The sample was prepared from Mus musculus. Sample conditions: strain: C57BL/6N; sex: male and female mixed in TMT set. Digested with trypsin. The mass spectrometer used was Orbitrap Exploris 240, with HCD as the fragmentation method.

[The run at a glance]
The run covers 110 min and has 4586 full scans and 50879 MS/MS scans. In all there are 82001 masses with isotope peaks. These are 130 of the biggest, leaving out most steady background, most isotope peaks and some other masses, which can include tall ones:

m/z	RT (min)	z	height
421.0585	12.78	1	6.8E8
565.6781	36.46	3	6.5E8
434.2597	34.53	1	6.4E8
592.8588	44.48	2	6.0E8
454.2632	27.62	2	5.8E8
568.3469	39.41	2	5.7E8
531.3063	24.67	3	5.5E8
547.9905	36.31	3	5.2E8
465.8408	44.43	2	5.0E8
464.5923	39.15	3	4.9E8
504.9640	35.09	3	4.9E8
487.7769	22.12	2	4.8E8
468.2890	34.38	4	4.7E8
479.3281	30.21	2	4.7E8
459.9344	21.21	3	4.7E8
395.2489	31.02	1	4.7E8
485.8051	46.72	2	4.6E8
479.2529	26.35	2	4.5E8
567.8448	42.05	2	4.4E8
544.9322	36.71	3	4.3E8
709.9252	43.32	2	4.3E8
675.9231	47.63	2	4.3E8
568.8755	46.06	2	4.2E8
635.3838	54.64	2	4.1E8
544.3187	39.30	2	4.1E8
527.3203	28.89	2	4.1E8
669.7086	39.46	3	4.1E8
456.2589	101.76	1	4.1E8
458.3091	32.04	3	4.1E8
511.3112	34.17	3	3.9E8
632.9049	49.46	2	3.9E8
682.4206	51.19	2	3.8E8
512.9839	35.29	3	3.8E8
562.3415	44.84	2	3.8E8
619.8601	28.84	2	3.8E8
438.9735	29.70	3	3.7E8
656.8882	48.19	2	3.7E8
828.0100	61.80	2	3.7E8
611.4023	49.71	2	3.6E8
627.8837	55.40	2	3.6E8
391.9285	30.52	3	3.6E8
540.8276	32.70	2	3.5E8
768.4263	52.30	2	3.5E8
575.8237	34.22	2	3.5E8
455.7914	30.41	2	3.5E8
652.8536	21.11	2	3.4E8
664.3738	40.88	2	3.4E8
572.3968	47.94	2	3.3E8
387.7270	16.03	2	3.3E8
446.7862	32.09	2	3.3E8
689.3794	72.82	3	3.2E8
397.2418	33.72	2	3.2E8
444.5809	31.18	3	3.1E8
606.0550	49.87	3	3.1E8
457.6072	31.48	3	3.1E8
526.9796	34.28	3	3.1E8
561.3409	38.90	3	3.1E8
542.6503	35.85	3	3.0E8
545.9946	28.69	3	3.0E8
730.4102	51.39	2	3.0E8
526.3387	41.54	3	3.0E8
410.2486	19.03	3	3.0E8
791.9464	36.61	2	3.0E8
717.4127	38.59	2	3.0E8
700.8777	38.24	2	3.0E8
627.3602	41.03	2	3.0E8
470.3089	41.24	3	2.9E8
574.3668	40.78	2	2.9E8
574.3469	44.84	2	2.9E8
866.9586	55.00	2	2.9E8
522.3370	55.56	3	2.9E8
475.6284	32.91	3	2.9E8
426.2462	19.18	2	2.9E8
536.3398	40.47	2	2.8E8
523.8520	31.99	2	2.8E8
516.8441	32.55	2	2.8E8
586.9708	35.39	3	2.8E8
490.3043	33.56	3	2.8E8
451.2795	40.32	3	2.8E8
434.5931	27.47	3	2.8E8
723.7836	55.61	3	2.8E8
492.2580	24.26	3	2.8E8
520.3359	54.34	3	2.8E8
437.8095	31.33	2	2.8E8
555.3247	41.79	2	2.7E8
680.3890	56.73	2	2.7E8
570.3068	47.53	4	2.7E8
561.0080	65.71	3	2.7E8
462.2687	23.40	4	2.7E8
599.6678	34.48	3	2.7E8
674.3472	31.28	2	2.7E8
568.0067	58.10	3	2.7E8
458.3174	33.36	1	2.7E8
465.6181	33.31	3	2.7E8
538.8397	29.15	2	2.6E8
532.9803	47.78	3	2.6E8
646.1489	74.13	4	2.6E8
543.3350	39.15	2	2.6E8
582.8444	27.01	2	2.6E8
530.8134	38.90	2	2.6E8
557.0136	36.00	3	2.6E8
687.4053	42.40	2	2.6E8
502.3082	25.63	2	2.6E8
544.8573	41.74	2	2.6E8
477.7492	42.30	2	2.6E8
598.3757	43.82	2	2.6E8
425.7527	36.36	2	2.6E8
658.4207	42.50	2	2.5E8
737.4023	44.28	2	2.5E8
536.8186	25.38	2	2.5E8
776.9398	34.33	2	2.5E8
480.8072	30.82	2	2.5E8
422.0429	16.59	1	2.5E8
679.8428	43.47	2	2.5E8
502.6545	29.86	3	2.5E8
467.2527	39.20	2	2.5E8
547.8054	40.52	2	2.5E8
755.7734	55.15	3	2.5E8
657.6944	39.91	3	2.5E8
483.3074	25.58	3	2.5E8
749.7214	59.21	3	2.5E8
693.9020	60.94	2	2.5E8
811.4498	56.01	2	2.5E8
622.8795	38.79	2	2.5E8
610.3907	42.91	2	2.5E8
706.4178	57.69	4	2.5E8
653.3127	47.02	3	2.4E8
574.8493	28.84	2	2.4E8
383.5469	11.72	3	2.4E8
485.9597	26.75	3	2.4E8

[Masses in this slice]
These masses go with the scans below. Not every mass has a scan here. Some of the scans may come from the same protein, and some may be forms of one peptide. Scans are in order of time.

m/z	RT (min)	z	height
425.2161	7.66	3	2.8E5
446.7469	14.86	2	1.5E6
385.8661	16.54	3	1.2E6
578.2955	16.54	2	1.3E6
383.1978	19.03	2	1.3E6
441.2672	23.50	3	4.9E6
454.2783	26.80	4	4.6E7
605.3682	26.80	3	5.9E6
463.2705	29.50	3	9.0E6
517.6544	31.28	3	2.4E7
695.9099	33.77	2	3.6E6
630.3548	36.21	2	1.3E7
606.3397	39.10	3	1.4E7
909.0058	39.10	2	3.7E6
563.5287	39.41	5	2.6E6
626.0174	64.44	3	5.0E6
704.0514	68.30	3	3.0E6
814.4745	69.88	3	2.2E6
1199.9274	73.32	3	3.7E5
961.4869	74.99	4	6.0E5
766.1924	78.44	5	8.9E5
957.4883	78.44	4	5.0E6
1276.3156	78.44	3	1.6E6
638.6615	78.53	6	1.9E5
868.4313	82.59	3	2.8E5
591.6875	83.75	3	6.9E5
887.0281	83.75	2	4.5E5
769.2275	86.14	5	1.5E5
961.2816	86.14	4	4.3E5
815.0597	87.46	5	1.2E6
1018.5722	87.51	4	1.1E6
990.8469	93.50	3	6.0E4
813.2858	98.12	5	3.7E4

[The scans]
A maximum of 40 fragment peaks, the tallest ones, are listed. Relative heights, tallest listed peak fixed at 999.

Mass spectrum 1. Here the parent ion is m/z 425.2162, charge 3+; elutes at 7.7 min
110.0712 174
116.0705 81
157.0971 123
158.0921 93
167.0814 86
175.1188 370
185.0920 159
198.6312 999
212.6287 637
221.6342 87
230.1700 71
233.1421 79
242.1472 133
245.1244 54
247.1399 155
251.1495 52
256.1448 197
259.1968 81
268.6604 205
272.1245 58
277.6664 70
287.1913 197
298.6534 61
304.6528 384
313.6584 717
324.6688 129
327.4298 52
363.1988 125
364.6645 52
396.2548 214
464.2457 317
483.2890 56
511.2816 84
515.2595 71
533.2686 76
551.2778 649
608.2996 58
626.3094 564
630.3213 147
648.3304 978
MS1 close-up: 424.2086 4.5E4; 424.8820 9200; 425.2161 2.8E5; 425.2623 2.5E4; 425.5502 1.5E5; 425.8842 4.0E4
Best match: [TMT6plex]-GHSDPSTTSR (0.99)
Source protein: Receptor-interacting serine/threonine-protein kinase 1 (Ripk1, Q60855)
Assigned peaks: 110.07 = immonium H; 157.10 = int PS-CO; 158.09 = y1-NH3; 167.08 = int PS-H2O; 175.12 = y1; 185.09 = int PS; 212.63 = b2^2; 230.17 = whole tag; 245.12 = y2-NH3; 247.14 = b3-H2O^2; 256.14 = b3^2; 259.20 = a1; 287.19 = b1; 304.65 = b4-H2O^2; 313.66 = b4^2; 324.67 = y6^2; 363.20 = y3; 396.25 = a2; 464.25 = y4; 483.29 = a3; 511.28 = b3; 533.27 = y5-H2O; 551.28 = y5; 608.30 = b4-H2O; 626.31 = b4; 630.32 = y6-H2O; 648.33 = y6

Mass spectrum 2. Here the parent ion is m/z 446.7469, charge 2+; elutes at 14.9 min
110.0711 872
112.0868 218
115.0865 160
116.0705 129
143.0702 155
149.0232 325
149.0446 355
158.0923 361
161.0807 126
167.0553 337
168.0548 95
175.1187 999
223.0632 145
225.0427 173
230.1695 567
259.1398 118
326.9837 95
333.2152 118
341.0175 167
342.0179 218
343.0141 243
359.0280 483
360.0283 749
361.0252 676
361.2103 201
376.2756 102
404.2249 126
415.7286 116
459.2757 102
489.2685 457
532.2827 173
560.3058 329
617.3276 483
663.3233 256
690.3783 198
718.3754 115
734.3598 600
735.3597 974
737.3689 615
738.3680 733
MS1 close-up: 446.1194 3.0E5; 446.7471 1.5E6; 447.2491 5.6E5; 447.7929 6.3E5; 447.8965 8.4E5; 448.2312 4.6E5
Best match: [TMT6plex]-MGAAASR (0.90)
Source protein: NMDA receptor synaptonuclear signaling and neuronal migration factor (Nsmf, Q99NF2)
Assigned peaks: 112.09 = immonium R-NH3; 158.09 = y1-NH3; 175.12 = y1; 230.17 = whole tag; 333.22 = a1; 361.21 = b1; 404.22 = y4; 489.27 = b3; 532.28 = y6; 560.31 = b4; 690.38 = a6; 718.38 = b6

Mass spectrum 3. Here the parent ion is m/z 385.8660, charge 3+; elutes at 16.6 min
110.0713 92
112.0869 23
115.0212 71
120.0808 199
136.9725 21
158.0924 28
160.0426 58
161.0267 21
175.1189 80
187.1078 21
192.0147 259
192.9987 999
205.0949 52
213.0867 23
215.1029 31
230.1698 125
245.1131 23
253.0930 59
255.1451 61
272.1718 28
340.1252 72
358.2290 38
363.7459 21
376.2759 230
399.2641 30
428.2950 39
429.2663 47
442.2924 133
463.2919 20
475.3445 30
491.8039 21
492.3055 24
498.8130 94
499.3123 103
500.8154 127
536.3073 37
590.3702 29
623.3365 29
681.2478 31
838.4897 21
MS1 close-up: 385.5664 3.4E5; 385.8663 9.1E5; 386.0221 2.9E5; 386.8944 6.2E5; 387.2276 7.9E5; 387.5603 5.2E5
Best match: HDSPEDVK[TMT6plex] (0.99)
Source protein: Stress-induced-phosphoprotein 1 (Stip1, Q60864)
Assigned peaks: 110.07 = immonium H; 230.17 = whole tag; 253.09 = b2; 340.13 = b3; 376.28 = y1; 475.34 = y2; 590.37 = y3; 681.25 = b6

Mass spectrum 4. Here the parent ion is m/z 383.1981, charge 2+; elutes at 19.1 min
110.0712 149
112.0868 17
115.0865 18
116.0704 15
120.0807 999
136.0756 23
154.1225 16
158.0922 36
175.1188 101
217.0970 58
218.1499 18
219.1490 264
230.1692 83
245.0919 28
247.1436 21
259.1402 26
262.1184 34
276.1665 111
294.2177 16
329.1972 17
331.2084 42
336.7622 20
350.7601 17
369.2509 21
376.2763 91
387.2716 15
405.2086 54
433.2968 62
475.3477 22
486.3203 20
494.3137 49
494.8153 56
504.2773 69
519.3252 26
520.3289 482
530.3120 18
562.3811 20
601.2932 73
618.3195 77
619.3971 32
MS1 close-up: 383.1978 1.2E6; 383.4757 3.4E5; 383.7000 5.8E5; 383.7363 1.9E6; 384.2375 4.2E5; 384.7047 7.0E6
Best match: none found

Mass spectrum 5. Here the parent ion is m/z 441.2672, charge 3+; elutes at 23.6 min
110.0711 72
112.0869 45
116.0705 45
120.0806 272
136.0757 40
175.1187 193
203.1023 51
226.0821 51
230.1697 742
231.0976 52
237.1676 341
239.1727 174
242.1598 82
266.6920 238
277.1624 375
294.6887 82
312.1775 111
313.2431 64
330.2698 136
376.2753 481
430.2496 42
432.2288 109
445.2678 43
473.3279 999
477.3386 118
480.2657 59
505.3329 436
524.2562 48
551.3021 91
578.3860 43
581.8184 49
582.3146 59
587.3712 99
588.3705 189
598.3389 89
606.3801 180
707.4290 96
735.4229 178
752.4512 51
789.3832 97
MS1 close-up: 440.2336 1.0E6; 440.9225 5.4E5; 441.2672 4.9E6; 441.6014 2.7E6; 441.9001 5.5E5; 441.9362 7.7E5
Best match: K[TMT6plex]FTENPK[TMT6plex] (0.75)
Source protein: Hydroxyacyl-coenzyme A dehydrogenase, mitochondrial (Hadh, Q61425), if the peptide is right
Assigned peaks: 120.08 = immonium F; 203.10 = int TE-CO; 230.17 = whole tag; 231.10 = int TE; 237.17 = y2^2; 294.69 = b3-H2O^2; 330.27 = a1; 376.28 = y1; 473.33 = y2; 477.34 = a2; 505.33 = b2; 578.39 = a3; 587.37 = y3; 588.37 = b3-H2O; 606.38 = b3; 707.43 = a4; 735.42 = b4

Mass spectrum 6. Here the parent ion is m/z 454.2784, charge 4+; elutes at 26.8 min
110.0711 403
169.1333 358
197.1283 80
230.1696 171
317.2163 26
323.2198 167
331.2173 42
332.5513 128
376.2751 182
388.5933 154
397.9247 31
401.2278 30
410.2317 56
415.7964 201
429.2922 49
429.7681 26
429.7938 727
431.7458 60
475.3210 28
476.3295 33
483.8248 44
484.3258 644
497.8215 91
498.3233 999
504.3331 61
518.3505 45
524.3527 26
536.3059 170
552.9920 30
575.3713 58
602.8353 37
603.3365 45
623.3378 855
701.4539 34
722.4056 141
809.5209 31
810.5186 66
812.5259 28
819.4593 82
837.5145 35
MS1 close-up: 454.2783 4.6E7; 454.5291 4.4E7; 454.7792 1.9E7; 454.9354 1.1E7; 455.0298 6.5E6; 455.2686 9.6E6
Best match: [TMT6plex]-TLGK[TMT6plex]HPVSC[Carbamidomethyl]K[TMT6plex] (0.99)
Source protein: Hydroxyacyl-coenzyme A dehydrogenase, mitochondrial (Hadh, Q61425)
Assigned peaks: 110.07 = immonium H; 169.13 = int PV-CO; 197.13 = int PV; 230.17 = whole tag; 331.22 = b1; 332.55 = b5^3; 376.28 = y1; 397.92 = b7^3; 401.23 = y5-H2O^2; 410.23 = y5^2; 429.79 = b4^2; 498.32 = b5^2; 536.31 = y2; 623.34 = y3; 722.41 = y4; 819.46 = y5

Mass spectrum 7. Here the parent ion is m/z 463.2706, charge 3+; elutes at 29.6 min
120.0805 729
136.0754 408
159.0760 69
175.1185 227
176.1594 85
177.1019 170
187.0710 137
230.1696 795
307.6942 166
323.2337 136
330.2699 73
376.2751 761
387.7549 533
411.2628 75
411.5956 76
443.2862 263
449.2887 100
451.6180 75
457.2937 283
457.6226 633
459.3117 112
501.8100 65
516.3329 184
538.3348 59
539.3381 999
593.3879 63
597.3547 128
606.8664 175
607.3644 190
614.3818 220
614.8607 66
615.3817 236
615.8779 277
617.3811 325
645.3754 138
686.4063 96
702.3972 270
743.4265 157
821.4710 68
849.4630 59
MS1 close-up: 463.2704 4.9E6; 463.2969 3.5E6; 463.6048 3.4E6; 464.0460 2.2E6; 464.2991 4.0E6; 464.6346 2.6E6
Best match: K[TMT6plex]TGEGFYK[TMT6plex] (0.85); [TMT6plex]-KTGEGFYK[TMT6plex] (0.05)
Source protein: Hydroxyacyl-coenzyme A dehydrogenase, mitochondrial (Hadh, Q61425)
Assigned peaks for the first candidate: 120.08 = immonium F; 136.08 = immonium Y; 159.08 = int TG; 187.07 = int GE; 230.17 = whole tag; 330.27 = a1; 376.28 = y1; 459.31 = b2; 516.33 = b3; 539.34 = y2; 617.38 = a4; 645.38 = b4; 686.41 = y3; 702.40 = b5; 743.43 = y4; 821.47 = a6; 849.46 = b6

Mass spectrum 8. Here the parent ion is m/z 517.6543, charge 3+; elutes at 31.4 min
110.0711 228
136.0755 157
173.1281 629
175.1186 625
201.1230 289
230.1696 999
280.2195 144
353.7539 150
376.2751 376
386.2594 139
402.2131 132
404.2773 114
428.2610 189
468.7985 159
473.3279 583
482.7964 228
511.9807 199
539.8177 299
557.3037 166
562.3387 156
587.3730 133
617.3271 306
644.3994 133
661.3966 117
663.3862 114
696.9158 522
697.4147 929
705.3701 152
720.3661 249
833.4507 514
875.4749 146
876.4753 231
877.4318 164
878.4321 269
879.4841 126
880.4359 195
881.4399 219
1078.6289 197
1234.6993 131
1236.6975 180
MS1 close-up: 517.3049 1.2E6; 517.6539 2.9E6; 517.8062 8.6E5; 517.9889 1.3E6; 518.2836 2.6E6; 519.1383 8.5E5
Best match: [TMT6plex]-K[TMT6plex]FTENPK[TMT6plex] (0.98)
Source protein: Hydroxyacyl-coenzyme A dehydrogenase, mitochondrial (Hadh, Q61425)
Assigned peaks: 230.17 = whole tag; 376.28 = y1; 473.33 = y2; 482.80 = b4^2; 511.98 = p-NH3^3; 539.82 = b5^2; 587.37 = y3; 1078.63 = b5

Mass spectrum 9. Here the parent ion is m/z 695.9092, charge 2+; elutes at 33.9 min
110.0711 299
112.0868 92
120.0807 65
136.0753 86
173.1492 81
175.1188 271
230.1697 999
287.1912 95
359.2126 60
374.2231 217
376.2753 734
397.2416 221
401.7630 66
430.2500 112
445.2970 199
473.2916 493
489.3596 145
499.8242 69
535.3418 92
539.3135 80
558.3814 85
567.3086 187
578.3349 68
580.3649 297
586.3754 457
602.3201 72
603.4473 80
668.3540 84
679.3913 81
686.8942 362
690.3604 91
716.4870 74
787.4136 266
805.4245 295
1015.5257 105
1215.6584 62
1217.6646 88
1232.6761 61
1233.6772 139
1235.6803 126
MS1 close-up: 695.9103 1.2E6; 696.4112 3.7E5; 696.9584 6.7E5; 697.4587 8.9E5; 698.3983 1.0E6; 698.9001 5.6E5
Best match: no reliable match

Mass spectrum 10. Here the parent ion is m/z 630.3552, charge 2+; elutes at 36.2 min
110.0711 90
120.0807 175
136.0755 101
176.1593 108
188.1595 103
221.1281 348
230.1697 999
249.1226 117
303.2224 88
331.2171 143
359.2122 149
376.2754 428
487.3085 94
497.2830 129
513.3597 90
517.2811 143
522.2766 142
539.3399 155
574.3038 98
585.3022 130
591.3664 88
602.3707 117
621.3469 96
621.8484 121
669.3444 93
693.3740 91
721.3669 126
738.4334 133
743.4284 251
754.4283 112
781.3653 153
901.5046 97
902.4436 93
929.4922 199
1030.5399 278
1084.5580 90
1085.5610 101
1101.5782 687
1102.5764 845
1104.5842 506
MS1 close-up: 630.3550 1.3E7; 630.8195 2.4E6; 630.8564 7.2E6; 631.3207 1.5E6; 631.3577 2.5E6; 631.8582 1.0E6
Against scan 7, the neutral mass is about 128.09 Da lighter. Recurring here: scan 7's y1, y2 and y4. Shifted by that mass: scan 7's b2 to 331.22 (b1 here), b4 to 517.28 (b3 here), b5 to 574.30 (b4 here), b6 to 721.37 (b5 here).
Best match: [TMT6plex]-TGEGFYK[TMT6plex] (0.99)
Source protein: Hydroxyacyl-coenzyme A dehydrogenase, mitochondrial (Hadh, Q61425)
Assigned peaks: 120.08 = immonium F; 136.08 = immonium Y; 230.17 = whole tag; 303.22 = a1; 331.22 = b1; 376.28 = y1; 517.28 = b3; 539.34 = y2; 574.30 = b4; 621.35 = p-H2O^2; 621.85 = p-H2O^2+i; 693.37 = a5; 721.37 = b5; 743.43 = y4; 929.49 = y6

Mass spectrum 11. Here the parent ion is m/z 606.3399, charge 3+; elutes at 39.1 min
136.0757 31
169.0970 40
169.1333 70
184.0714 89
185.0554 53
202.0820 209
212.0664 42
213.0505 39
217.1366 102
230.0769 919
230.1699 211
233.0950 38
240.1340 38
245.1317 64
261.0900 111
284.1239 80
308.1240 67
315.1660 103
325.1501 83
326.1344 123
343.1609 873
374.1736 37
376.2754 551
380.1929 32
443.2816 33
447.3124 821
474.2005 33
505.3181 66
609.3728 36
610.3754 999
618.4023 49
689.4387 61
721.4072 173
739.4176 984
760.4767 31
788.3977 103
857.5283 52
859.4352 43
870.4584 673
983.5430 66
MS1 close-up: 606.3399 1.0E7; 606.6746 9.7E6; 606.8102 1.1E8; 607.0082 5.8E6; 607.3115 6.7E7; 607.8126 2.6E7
Best match: [TMT6plex]-AAATEDATPAALEK[TMT6plex] (0.90)
Source protein: Hepatic sodium/bile acid cotransporter (Slc10a1, O08705)
Assigned peaks: 230.17 = whole tag; 376.28 = y1; 443.28 = b3; 505.32 = y2; 618.40 = y3; 689.44 = y4; 760.48 = y5; 788.40 = b6; 857.53 = y6; 859.44 = b7

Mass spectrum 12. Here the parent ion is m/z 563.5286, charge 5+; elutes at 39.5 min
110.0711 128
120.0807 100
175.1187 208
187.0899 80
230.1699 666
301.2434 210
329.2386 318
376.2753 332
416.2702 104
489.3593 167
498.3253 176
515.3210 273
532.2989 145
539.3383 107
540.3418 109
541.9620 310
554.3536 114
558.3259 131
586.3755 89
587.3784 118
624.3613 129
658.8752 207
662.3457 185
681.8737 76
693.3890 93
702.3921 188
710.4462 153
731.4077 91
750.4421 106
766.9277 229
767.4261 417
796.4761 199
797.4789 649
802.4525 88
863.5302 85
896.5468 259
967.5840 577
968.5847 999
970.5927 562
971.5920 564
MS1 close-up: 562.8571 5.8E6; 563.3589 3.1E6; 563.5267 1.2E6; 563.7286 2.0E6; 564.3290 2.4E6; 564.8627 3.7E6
Best match: [TMT6plex]-TLGK[TMT6plex]HPVSC[Carbamidomethyl]K[TMT6plex]DTPGFIVNR (0.60)
Source protein: Hydroxyacyl-coenzyme A dehydrogenase, mitochondrial (Hadh, Q61425), if the peptide is right
Assigned peaks: 110.07 = immonium H; 120.08 = immonium F; 175.12 = y1; 230.17 = whole tag; 498.33 = b5^2; 587.38 = b7-H2O^2; 802.45 = y7

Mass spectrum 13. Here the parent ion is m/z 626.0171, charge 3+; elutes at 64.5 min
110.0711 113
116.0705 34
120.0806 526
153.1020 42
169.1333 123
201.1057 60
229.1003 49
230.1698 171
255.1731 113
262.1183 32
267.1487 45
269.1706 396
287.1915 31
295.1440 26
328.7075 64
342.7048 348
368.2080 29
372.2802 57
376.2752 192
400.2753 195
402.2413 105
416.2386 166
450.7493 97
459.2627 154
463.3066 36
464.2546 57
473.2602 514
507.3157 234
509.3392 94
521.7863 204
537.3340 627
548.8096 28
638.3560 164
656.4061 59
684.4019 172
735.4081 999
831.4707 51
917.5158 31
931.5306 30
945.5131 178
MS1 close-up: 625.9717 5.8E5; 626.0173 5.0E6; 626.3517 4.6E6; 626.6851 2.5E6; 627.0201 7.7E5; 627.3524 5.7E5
Best match: [TMT6plex]-GLHFFNPVPMMK[TMT6plex] (0.99)
Source protein: Hydroxyacyl-coenzyme A dehydrogenase, mitochondrial (Hadh, Q61425)
Assigned peaks: 110.07 = immonium H; 120.08 = immonium F; 201.11 = int PM-CO; 229.10 = int PM; 230.17 = whole tag; 262.12 = int FN; 267.15 = int FF-CO; 269.17 = b3^2; 287.19 = b1; 295.14 = int FF; 342.70 = b4^2; 368.21 = y4^2; 372.28 = a2; 376.28 = y1; 400.28 = b2; 416.24 = b5^2; 464.25 = b6-H2O^2; 473.26 = b6^2; 507.32 = y2; 509.34 = a3; 521.79 = b7^2; 537.33 = b3; 638.36 = y3; 656.41 = a4; 684.40 = b4; 735.41 = y4; 831.47 = b5; 917.52 = a6; 931.53 = y6; 945.51 = b6

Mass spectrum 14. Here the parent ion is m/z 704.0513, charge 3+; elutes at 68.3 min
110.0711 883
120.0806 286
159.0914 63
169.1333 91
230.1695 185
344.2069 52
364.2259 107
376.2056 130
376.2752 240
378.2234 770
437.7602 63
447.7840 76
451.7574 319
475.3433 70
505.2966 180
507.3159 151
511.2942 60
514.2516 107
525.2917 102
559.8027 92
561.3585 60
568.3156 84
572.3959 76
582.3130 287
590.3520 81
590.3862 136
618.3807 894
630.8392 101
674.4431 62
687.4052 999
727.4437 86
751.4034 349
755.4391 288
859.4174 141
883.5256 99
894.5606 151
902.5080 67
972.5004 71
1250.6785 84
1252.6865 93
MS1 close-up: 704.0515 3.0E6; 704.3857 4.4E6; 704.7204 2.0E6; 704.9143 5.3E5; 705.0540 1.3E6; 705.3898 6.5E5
Best match: [TMT6plex]-FAGLHFFNPVPM[Oxidation]MK[TMT6plex] (0.98)
Source protein: Hydroxyacyl-coenzyme A dehydrogenase, mitochondrial (Hadh, Q61425)
Assigned peaks: 110.07 = immonium H; 120.08 = immonium F; 230.17 = whole tag; 344.21 = y4-CH4SO^2; 376.21 = y4^2; 376.28 = y1; 378.22 = b5^2; 451.76 = b6^2; 505.30 = b3; 507.32 = y2; 525.29 = b7^2; 582.31 = b8^2; 590.35 = y3-CH4SO; 590.39 = a4; 618.38 = b4; 630.84 = b9^2; 687.41 = y4-CH4SO; 727.44 = a5; 751.40 = y4; 755.44 = b5; 859.42 = b13-NH3^2; 883.53 = y6-CH4SO; 902.51 = b6

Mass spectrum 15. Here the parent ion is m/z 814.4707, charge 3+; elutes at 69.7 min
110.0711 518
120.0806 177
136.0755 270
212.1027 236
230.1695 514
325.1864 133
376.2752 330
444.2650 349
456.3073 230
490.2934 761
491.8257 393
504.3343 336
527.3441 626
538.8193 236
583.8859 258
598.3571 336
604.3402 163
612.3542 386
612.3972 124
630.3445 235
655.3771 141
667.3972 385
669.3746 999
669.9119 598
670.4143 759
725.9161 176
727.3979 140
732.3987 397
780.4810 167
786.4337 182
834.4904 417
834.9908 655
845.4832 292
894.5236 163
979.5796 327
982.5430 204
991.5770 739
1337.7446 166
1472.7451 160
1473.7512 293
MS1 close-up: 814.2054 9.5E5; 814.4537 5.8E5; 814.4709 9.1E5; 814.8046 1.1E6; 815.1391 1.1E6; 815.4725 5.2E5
Best match: [TMT6plex]-K[TMT6plex]FMNPFNLPNLYQK[TMT6plex] (0.99)
Source protein: Stress-induced-phosphoprotein 1 (Stip1, Q60864)
Assigned peaks: 120.08 = immonium F; 136.08 = immonium Y; 212.10 = int NP; 230.17 = whole tag; 325.19 = int NLP; 376.28 = y1; 490.29 = b4^2; 504.33 = y2; 538.82 = b5^2; 612.35 = b6^2; 667.40 = y3; 669.37 = b7^2; 725.92 = b8^2; 780.48 = y4; 894.52 = y5; 979.58 = b4; 991.58 = y6; 1337.74 = b7

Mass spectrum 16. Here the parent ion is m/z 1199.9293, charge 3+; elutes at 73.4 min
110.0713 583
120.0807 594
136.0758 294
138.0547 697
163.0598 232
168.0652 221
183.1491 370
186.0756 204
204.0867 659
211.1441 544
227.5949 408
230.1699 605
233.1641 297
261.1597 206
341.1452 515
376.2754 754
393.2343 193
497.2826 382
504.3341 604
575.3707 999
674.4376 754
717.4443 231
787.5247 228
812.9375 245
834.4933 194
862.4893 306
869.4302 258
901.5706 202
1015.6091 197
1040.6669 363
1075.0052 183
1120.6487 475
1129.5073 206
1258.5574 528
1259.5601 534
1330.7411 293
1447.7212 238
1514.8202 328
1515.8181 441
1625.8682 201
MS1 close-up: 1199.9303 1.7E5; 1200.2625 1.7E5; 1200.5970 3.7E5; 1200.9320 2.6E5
Best match: FILDGWHEMEPENPLFQPSPSMNNLVAQK[TMT6plex] (0.90)
Source protein: Hydroxyacyl-coenzyme A dehydrogenase, mitochondrial (Hadh, Q61425)
Assigned peaks: 110.07 = immonium H; 120.08 = immonium F; 183.15 = int PL-CO; 211.14 = int PL; 230.17 = whole tag; 233.16 = a2; 261.16 = b2; 341.15 = int PEN; 376.28 = y1; 504.33 = y2; 575.37 = y3; 674.44 = y4; 787.52 = y5; 812.94 = y13-H2O^2; 869.43 = b7; 901.57 = y6; 1015.61 = y7; 1129.51 = b9; 1258.56 = b10; 1259.56 = b10+i; 1330.74 = y10; 1514.82 = y12; 1515.82 = y12+i

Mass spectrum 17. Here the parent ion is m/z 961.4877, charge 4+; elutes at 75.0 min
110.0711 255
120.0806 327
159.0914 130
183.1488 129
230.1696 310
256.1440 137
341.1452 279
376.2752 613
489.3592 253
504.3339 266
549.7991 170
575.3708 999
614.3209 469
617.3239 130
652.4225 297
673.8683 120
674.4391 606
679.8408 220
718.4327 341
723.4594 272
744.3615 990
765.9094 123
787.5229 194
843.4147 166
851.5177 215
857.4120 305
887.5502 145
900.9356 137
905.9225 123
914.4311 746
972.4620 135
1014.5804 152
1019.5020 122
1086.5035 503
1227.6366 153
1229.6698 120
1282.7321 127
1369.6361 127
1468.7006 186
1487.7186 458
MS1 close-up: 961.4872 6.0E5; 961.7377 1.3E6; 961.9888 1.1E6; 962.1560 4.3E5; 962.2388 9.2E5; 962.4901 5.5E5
Against scan 16, this peptide measures about 245.16 Da heavier. Recurring here: that scan's y1, y2, y3, y4 and y5.
Best match: [TMT6plex]-FILDGWHEMEPENPLFQPSPSM[Oxidation]NNLVAQK[TMT6plex] (0.99)
Source protein: Hydroxyacyl-coenzyme A dehydrogenase, mitochondrial (Hadh, Q61425)
Assigned peaks: 110.07 = immonium H; 120.08 = immonium F; 159.09 = immonium W; 230.17 = whole tag; 341.15 = int PEN; 376.28 = y1; 504.33 = y2; 549.80 = b7^2; 575.37 = y3; 614.32 = b8^2; 673.87 = y10^2; 674.44 = y4; 679.84 = b9^2; 718.43 = b4; 744.36 = b10^2; 765.91 = y12^2; 787.52 = y5; 857.41 = b12^2; 905.92 = b13-NH3^2; 914.43 = b13^2; 1019.50 = b15^2; 1227.64 = b8; 1282.73 = y10-CH4SO; 1487.72 = b10

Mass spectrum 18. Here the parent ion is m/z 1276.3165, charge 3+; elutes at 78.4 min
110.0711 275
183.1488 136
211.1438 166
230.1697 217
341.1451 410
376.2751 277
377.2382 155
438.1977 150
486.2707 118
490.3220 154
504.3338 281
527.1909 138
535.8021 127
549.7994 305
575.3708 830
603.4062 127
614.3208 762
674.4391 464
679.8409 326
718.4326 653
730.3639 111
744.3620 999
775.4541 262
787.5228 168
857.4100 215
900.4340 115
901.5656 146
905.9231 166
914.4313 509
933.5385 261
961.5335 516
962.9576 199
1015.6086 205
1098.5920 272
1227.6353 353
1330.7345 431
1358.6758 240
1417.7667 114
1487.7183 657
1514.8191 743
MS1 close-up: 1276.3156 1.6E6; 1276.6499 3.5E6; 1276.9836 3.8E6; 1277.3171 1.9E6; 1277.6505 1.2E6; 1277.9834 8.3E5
Relative to scan 16, this peptide measures about 229.16 Da heavier. Shared peaks include that scan's y2, y3, y4, y5, y6, y7, y10 and y12. Moved by the same mass: that scan's b2 to 490.32, b7 to 1098.59, b9 to 1358.68, b10 to 1487.72.
Best match: [TMT6plex]-FILDGWHEMEPENPLFQPSPSMNNLVAQK[TMT6plex] (0.99)
Source protein: Hydroxyacyl-coenzyme A dehydrogenase, mitochondrial (Hadh, Q61425)
Assigned peaks: 110.07 = immonium H; 183.15 = int PL-CO; 211.14 = int PL; 230.17 = whole tag; 341.15 = int PEN; 376.28 = y1; 377.24 = b1; 438.20 = int PENP; 486.27 = int PLFQ; 490.32 = b2; 504.33 = y2; 527.19 = int HEME; 549.80 = b7^2; 575.37 = y3; 603.41 = b3; 614.32 = b8^2; 674.44 = y4; 679.84 = b9^2; 718.43 = b4; 744.36 = b10^2; 775.45 = b5; 787.52 = y5; 857.41 = b12^2; 901.57 = y6; 905.92 = b13-NH3^2; 914.43 = b13^2; 933.54 = a6; 961.53 = b6; 962.96 = b14^2; 1015.61 = y7; 1098.59 = b7; 1227.64 = b8; 1330.73 = y10; 1358.68 = b9; 1417.77 = y11; 1487.72 = b10; 1514.82 = y12

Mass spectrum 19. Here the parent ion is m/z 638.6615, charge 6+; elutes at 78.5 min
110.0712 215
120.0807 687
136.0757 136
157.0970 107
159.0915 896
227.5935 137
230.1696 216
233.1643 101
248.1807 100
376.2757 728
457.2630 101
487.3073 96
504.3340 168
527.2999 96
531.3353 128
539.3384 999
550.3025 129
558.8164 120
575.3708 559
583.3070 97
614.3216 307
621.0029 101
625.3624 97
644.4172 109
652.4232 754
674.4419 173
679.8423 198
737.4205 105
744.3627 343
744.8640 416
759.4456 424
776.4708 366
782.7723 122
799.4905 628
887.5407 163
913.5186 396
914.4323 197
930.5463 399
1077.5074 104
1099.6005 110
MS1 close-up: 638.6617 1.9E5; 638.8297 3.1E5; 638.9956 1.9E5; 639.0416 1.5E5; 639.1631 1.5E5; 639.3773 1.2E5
The same neutral mass as scan 18, in a different charge state and at about the same time. Shared peaks include that scan's b8^2, b9^2, b10^2, b13^2, y1, y2, y3 and y4.
Best match: [TMT6plex]-FILDGWHEMEPENPLFQPSPSMNNLVAQK[TMT6plex] (0.90)
Source protein: Hydroxyacyl-coenzyme A dehydrogenase, mitochondrial (Hadh, Q61425)
Assigned peaks: 110.07 = immonium H; 120.08 = immonium F; 159.09 = immonium W; 230.17 = whole tag; 376.28 = y1; 487.31 = y2-NH3; 504.33 = y2; 575.37 = y3; 614.32 = b8^2; 674.44 = y4; 679.84 = b9^2; 744.36 = b10^2; 744.86 = b10^2+i; 914.43 = b13^2

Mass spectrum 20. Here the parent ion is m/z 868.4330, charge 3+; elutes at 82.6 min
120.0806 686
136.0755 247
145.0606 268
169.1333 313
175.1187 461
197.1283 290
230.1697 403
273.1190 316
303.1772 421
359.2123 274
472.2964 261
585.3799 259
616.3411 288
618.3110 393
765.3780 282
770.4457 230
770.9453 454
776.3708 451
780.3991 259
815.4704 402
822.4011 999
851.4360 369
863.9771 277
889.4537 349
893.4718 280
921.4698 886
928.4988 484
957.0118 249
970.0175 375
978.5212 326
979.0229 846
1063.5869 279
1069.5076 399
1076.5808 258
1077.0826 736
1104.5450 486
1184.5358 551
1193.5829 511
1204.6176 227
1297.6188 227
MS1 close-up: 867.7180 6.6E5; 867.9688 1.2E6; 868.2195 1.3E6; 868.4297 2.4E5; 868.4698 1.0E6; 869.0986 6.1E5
Best match: [TMT6plex]-LC[Carbamidomethyl]DFGVSGQLIDSMANSFVGTR (0.99)
Source protein: Dual specificity mitogen-activated protein kinase kinase 1 (Map2k1, P31938) (or a close relative)
Assigned peaks: 120.08 = immonium F; 175.12 = y1; 230.17 = whole tag; 273.12 = int SGQ; 618.31 = b3; 765.38 = b4; 780.40 = y7; 822.40 = b5; 851.44 = y8; 893.47 = a6; 921.47 = b6; 1069.51 = y10; 1184.54 = y11; 1193.58 = b9; 1297.62 = y12
Further peaks fit a co-eluting peptide: [TMT6plex]-ELLTEFGYK[TMT6plex]GEETPVIVGSALC[Carbamidomethyl]ALEQR [z=4] - 303.18 = y2; 472.30 = b2; 585.38 = b3; 616.34 = y5; 776.37 = y6; 815.47 = b5; 889.45 = y7; 1104.55 = y10

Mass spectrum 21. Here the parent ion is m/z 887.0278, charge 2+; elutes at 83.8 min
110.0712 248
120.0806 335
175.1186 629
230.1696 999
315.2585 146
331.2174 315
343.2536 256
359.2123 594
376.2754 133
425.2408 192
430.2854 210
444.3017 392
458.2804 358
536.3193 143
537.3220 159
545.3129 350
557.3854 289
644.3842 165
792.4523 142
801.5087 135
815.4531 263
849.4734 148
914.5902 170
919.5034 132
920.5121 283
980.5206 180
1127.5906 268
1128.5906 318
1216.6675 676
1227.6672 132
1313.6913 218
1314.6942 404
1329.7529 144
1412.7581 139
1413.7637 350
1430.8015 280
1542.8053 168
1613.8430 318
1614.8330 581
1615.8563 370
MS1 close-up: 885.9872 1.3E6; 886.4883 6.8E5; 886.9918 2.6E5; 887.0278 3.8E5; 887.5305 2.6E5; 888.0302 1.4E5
Best match: [TMT6plex]-LTLPFLLLQGSADR (0.90)
Source protein: Monoglyceride lipase (Mgll, O35678)
Assigned peaks: 120.08 = immonium F; 175.12 = y1; 230.17 = whole tag; 315.26 = a1; 343.25 = b1; 444.30 = b2; 557.39 = b3; 801.51 = b5; 914.59 = b6; 1216.67 = y11; 1329.75 = y12; 1413.76 = y13-NH3; 1430.80 = y13
Further peaks fit a co-eluting peptide: [TMT6plex]-EVSVFGAVSELFTR [z=2] - 458.28 = b2; 536.32 = y4; 545.31 = b3; 644.38 = b4; 919.50 = b7

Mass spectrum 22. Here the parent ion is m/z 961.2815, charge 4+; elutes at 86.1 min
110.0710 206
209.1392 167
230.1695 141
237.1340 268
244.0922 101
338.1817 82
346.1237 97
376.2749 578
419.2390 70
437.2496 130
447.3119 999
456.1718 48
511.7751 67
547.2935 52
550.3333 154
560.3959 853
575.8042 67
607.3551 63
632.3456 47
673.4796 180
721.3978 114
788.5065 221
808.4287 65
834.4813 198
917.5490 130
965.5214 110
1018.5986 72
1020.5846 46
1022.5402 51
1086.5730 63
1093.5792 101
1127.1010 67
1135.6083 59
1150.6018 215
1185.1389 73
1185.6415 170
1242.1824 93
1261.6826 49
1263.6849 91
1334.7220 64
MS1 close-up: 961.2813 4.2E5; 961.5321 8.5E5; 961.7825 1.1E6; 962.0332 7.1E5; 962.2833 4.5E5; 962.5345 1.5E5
Best match: HVTVIGGGLMGAGIAQVAAATGHTVVLVDQTEDILAK[TMT6plex] (0.99)
Source protein: Hydroxyacyl-coenzyme A dehydrogenase, mitochondrial (Hadh, Q61425)
Assigned peaks: 110.07 = immonium H; 209.14 = a2; 230.17 = whole tag; 237.13 = b2; 244.09 = int DQ; 338.18 = b3; 346.12 = int TED; 376.27 = y1; 419.24 = b4-H2O; 437.25 = b4; 447.31 = y2; 511.78 = b11^2; 547.29 = b12^2; 550.33 = b5; 560.40 = y3; 575.80 = b13^2; 607.36 = b6; 632.35 = b14^2; 673.48 = y4; 721.40 = b8; 788.51 = y5; 808.43 = b18-NH3^2; 834.48 = b9; 917.55 = y6; 965.52 = b10; 1018.60 = y7; 1022.54 = b11; 1093.58 = b12; 1127.10 = b25-NH3^2; 1135.61 = b25^2; 1150.60 = b13; 1185.14 = b26^2; 1185.64 = b26^2+i; 1261.68 = y9; 1263.68 = b14; 1334.72 = b15

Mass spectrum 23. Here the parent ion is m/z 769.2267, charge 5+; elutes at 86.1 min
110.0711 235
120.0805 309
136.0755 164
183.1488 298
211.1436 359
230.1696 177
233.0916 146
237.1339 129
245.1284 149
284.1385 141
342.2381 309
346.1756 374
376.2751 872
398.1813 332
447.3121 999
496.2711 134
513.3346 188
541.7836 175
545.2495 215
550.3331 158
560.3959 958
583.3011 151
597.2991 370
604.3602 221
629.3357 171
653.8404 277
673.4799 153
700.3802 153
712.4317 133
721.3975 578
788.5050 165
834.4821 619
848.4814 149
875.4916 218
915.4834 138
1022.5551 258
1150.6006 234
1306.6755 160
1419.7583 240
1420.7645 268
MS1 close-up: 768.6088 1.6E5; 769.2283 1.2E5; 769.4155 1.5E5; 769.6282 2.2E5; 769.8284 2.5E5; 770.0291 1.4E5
The same neutral mass as scan 22, in a different charge state and at about the same time. The peaks in common include scan 22's b8, b9, b13, y1, y2, y3, y4 and y5.
Best match: HVTVIGGGLMGAGIAQVAAATGHTVVLVDQTEDILAK[TMT6plex] (0.90)
Source protein: Hydroxyacyl-coenzyme A dehydrogenase, mitochondrial (Hadh, Q61425)
Assigned peaks: 110.07 = immonium H; 230.17 = whole tag; 237.13 = b2; 376.28 = y1; 447.31 = y2; 550.33 = b5; 560.40 = y3; 673.48 = y4; 721.40 = b8; 788.51 = y5; 834.48 = b9; 1150.60 = b13

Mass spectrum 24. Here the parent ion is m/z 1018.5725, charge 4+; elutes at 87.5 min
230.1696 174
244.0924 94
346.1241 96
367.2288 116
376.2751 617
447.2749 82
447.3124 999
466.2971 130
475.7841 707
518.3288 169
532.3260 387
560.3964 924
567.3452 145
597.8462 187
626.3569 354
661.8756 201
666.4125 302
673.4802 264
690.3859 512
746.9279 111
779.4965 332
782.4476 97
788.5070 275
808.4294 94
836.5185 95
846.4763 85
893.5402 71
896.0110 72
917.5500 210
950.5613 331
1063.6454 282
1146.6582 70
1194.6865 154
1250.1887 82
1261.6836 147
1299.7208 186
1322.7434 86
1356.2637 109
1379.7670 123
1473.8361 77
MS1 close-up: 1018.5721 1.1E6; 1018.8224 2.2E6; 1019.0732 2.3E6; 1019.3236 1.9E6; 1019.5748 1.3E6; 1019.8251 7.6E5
Against scan 23, the neutral mass is about 229.16 Da heavier. The peaks in common include scan 23's y1, y2, y3, y4 and y5. Moved by the same mass: scan 23's b2 to 466.30, b5 to 779.50, b8 to 950.56, b9 to 1063.65, b13 to 1379.77.
Best match: [TMT6plex]-HVTVIGGGLMGAGIAQVAAATGHTVVLVDQTEDILAK[TMT6plex] (0.99)
Source protein: Hydroxyacyl-coenzyme A dehydrogenase, mitochondrial (Hadh, Q61425)
Assigned peaks: 230.17 = whole tag; 244.09 = int DQ; 346.12 = int TED; 367.23 = b1; 376.28 = y1; 447.27 = b7^2; 447.31 = y2; 466.30 = b2; 475.78 = b8^2; 532.33 = b9^2; 560.40 = y3; 567.35 = b3; 597.85 = b10^2; 626.36 = b11^2; 661.88 = b12^2; 666.41 = b4; 673.48 = y4; 690.39 = b13^2; 746.93 = b14^2; 779.50 = b5; 782.45 = b15^2; 788.51 = y5; 836.52 = b6; 846.48 = b16^2; 893.54 = b7; 896.01 = b17^2; 917.55 = y6; 950.56 = b8; 1063.65 = b9; 1146.66 = y8; 1194.69 = b10; 1250.19 = b25^2; 1261.68 = y9; 1299.72 = b26^2; 1322.74 = b12; 1356.26 = b27^2; 1379.77 = b13; 1473.84 = y11

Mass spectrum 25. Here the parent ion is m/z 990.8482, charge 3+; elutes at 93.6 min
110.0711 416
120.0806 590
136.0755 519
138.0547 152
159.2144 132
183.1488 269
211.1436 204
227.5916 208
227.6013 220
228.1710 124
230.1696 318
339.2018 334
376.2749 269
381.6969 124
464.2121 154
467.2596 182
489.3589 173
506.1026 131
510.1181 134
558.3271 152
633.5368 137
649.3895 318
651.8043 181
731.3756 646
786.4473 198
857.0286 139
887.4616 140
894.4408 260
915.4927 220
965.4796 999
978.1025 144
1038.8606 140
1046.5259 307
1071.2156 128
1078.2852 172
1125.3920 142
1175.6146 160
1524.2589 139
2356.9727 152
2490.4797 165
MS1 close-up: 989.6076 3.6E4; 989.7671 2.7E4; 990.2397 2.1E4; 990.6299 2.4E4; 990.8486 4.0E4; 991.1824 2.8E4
Best match: [TMT6plex]-SLDADYAPLQQFFVVMEHC[Carbamidomethyl]LK[TMT6plex] at M+1 (0.99)
Source protein: RUN and FYVE domain-containing protein 1 (Rufy1, Q8BIJ7)
Assigned peaks: 110.07 = immonium H; 120.08 = immonium F; 136.08 = immonium Y; 183.15 = int PL-CO; 211.14 = int PL; 230.17 = whole tag; 339.20 = int PLQ; 376.27 = y1; 467.26 = int PLQQ; 489.36 = y2; 649.39 = y3; 731.38 = b5; 786.45 = y4; 894.44 = b6; 915.49 = y5; 965.48 = b7; 1046.53 = y6; 1175.61 = b9

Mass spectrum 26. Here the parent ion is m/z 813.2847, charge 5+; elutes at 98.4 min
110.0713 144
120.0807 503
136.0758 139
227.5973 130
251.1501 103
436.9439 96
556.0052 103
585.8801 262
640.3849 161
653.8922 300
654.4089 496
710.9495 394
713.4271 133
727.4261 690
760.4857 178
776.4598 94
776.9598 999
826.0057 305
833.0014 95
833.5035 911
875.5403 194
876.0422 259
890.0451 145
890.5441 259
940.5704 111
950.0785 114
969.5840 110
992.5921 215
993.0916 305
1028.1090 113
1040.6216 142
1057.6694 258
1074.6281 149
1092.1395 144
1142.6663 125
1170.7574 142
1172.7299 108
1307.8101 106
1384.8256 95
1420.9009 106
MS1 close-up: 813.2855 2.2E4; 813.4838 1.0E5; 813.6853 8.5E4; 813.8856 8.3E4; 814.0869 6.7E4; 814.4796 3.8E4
Best match: [TMT6plex]-AVLSK[TMT6plex]EYGFVLLTGAASFVMVLHLAINVGK[TMT6plex]AR (0.90)
Source protein: Glutathione S-transferase 3, mitochondrial (Mgst3, Q9CPU4)
Assigned peaks: 110.07 = immonium H; 120.08 = immonium F; 136.08 = immonium Y; 251.15 = int LH; 585.88 = y9^2; 653.89 = b8^2; 654.41 = y10^2; 710.95 = y11^2; 727.43 = b9^2; 760.49 = y12^2; 776.96 = b10^2; 826.01 = y13^2; 833.50 = b11^2; 875.54 = y14^2; 876.04 = y14^2+i; 890.05 = b12^2; 890.54 = b12^2+i; 940.57 = b13^2; 992.59 = y16^2; 993.09 = y16^2+i; 1028.11 = y17^2; 1057.67 = y8; 1074.63 = b17-H2O^2; 1092.14 = y19^2; 1142.67 = y20^2; 1170.76 = y9; 1307.81 = y10; 1420.90 = y11

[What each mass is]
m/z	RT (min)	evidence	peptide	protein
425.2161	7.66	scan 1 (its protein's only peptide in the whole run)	[TMT6plex]-GHSDPSTTSR	Ripk1 (rests on one peptide)
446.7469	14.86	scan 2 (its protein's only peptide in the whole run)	[TMT6plex]-MGAAASR	Nsmf (rests on one peptide)
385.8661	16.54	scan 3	HDSPEDVK[TMT6plex]	Stip1
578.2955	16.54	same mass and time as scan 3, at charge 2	HDSPEDVK[TMT6plex]	Stip1
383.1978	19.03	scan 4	unlabelled	-
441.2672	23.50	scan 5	K[TMT6plex]FTENPK[TMT6plex] (uncertain)	Hadh, if the peptide is right
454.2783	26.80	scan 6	[TMT6plex]-TLGK[TMT6plex]HPVSC[Carbamidomethyl]K[TMT6plex]	Hadh
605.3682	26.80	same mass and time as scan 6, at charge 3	[TMT6plex]-TLGK[TMT6plex]HPVSC[Carbamidomethyl]K[TMT6plex]	Hadh
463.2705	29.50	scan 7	K[TMT6plex]TGEGFYK[TMT6plex] (site uncertain)	Hadh
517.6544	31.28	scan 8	[TMT6plex]-K[TMT6plex]FTENPK[TMT6plex]	Hadh
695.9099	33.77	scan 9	unlabelled	-
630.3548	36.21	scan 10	[TMT6plex]-TGEGFYK[TMT6plex]	Hadh
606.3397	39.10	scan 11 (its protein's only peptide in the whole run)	[TMT6plex]-AAATEDATPAALEK[TMT6plex]	Slc10a1 (rests on one peptide)
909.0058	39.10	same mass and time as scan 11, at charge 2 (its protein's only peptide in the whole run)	[TMT6plex]-AAATEDATPAALEK[TMT6plex]	Slc10a1 (rests on one peptide)
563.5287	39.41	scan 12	[TMT6plex]-TLGK[TMT6plex]HPVSC[Carbamidomethyl]K[TMT6plex]DTPGFIVNR (uncertain)	Hadh, if the peptide is right
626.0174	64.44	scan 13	[TMT6plex]-GLHFFNPVPMMK[TMT6plex]	Hadh
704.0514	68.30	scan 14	[TMT6plex]-FAGLHFFNPVPM[Oxidation]MK[TMT6plex]	Hadh
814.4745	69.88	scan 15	[TMT6plex]-K[TMT6plex]FMNPFNLPNLYQK[TMT6plex]	Stip1
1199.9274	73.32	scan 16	FILDGWHEMEPENPLFQPSPSMNNLVAQK[TMT6plex]	Hadh
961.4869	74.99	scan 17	[TMT6plex]-FILDGWHEMEPENPLFQPSPSM[Oxidation]NNLVAQK[TMT6plex]	Hadh
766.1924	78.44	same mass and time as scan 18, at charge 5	[TMT6plex]-FILDGWHEMEPENPLFQPSPSMNNLVAQK[TMT6plex]	Hadh
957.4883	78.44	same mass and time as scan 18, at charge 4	[TMT6plex]-FILDGWHEMEPENPLFQPSPSMNNLVAQK[TMT6plex]	Hadh
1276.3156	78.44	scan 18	[TMT6plex]-FILDGWHEMEPENPLFQPSPSMNNLVAQK[TMT6plex]	Hadh
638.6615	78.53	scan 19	[TMT6plex]-FILDGWHEMEPENPLFQPSPSMNNLVAQK[TMT6plex]	Hadh
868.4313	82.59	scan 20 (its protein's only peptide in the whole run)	[TMT6plex]-LC[Carbamidomethyl]DFGVSGQLIDSMANSFVGTR	Map2k1 (or a close relative) (rests on one peptide)
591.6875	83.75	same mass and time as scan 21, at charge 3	[TMT6plex]-LTLPFLLLQGSADR	Mgll
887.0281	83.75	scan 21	[TMT6plex]-LTLPFLLLQGSADR	Mgll
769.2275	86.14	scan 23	HVTVIGGGLMGAGIAQVAAATGHTVVLVDQTEDILAK[TMT6plex]	Hadh
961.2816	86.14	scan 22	HVTVIGGGLMGAGIAQVAAATGHTVVLVDQTEDILAK[TMT6plex]	Hadh
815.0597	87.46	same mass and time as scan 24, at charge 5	[TMT6plex]-HVTVIGGGLMGAGIAQVAAATGHTVVLVDQTEDILAK[TMT6plex]	Hadh
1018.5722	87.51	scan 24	[TMT6plex]-HVTVIGGGLMGAGIAQVAAATGHTVVLVDQTEDILAK[TMT6plex]	Hadh
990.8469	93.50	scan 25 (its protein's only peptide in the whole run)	[TMT6plex]-SLDADYAPLQQFFVVMEHC[Carbamidomethyl]LK[TMT6plex] at M+1	Rufy1 (rests on one peptide)
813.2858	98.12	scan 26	[TMT6plex]-AVLSK[TMT6plex]EYGFVLLTGAASFVMVLHLAINVGK[TMT6plex]AR	Mgst3

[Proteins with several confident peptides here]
- Scans 3 and 15: 2 peptides of Stress-induced-phosphoprotein 1 (Stip1, Q60864). These scans cover residues 123-136 and 479-486 of its 543 residues.
- Scans 6, 7, 8, 10, 13, 14, 16, 17, 18, 19, 22, 23 and 24: 8 peptides of Hydroxyacyl-coenzyme A dehydrogenase, mitochondrial (Hadh, Q61425). These scans cover residues 29-65, 81-87, 166-179, 203-212, 272-300 and 305-312 of its 314 residues. Scans 5 and 12 may belong here too.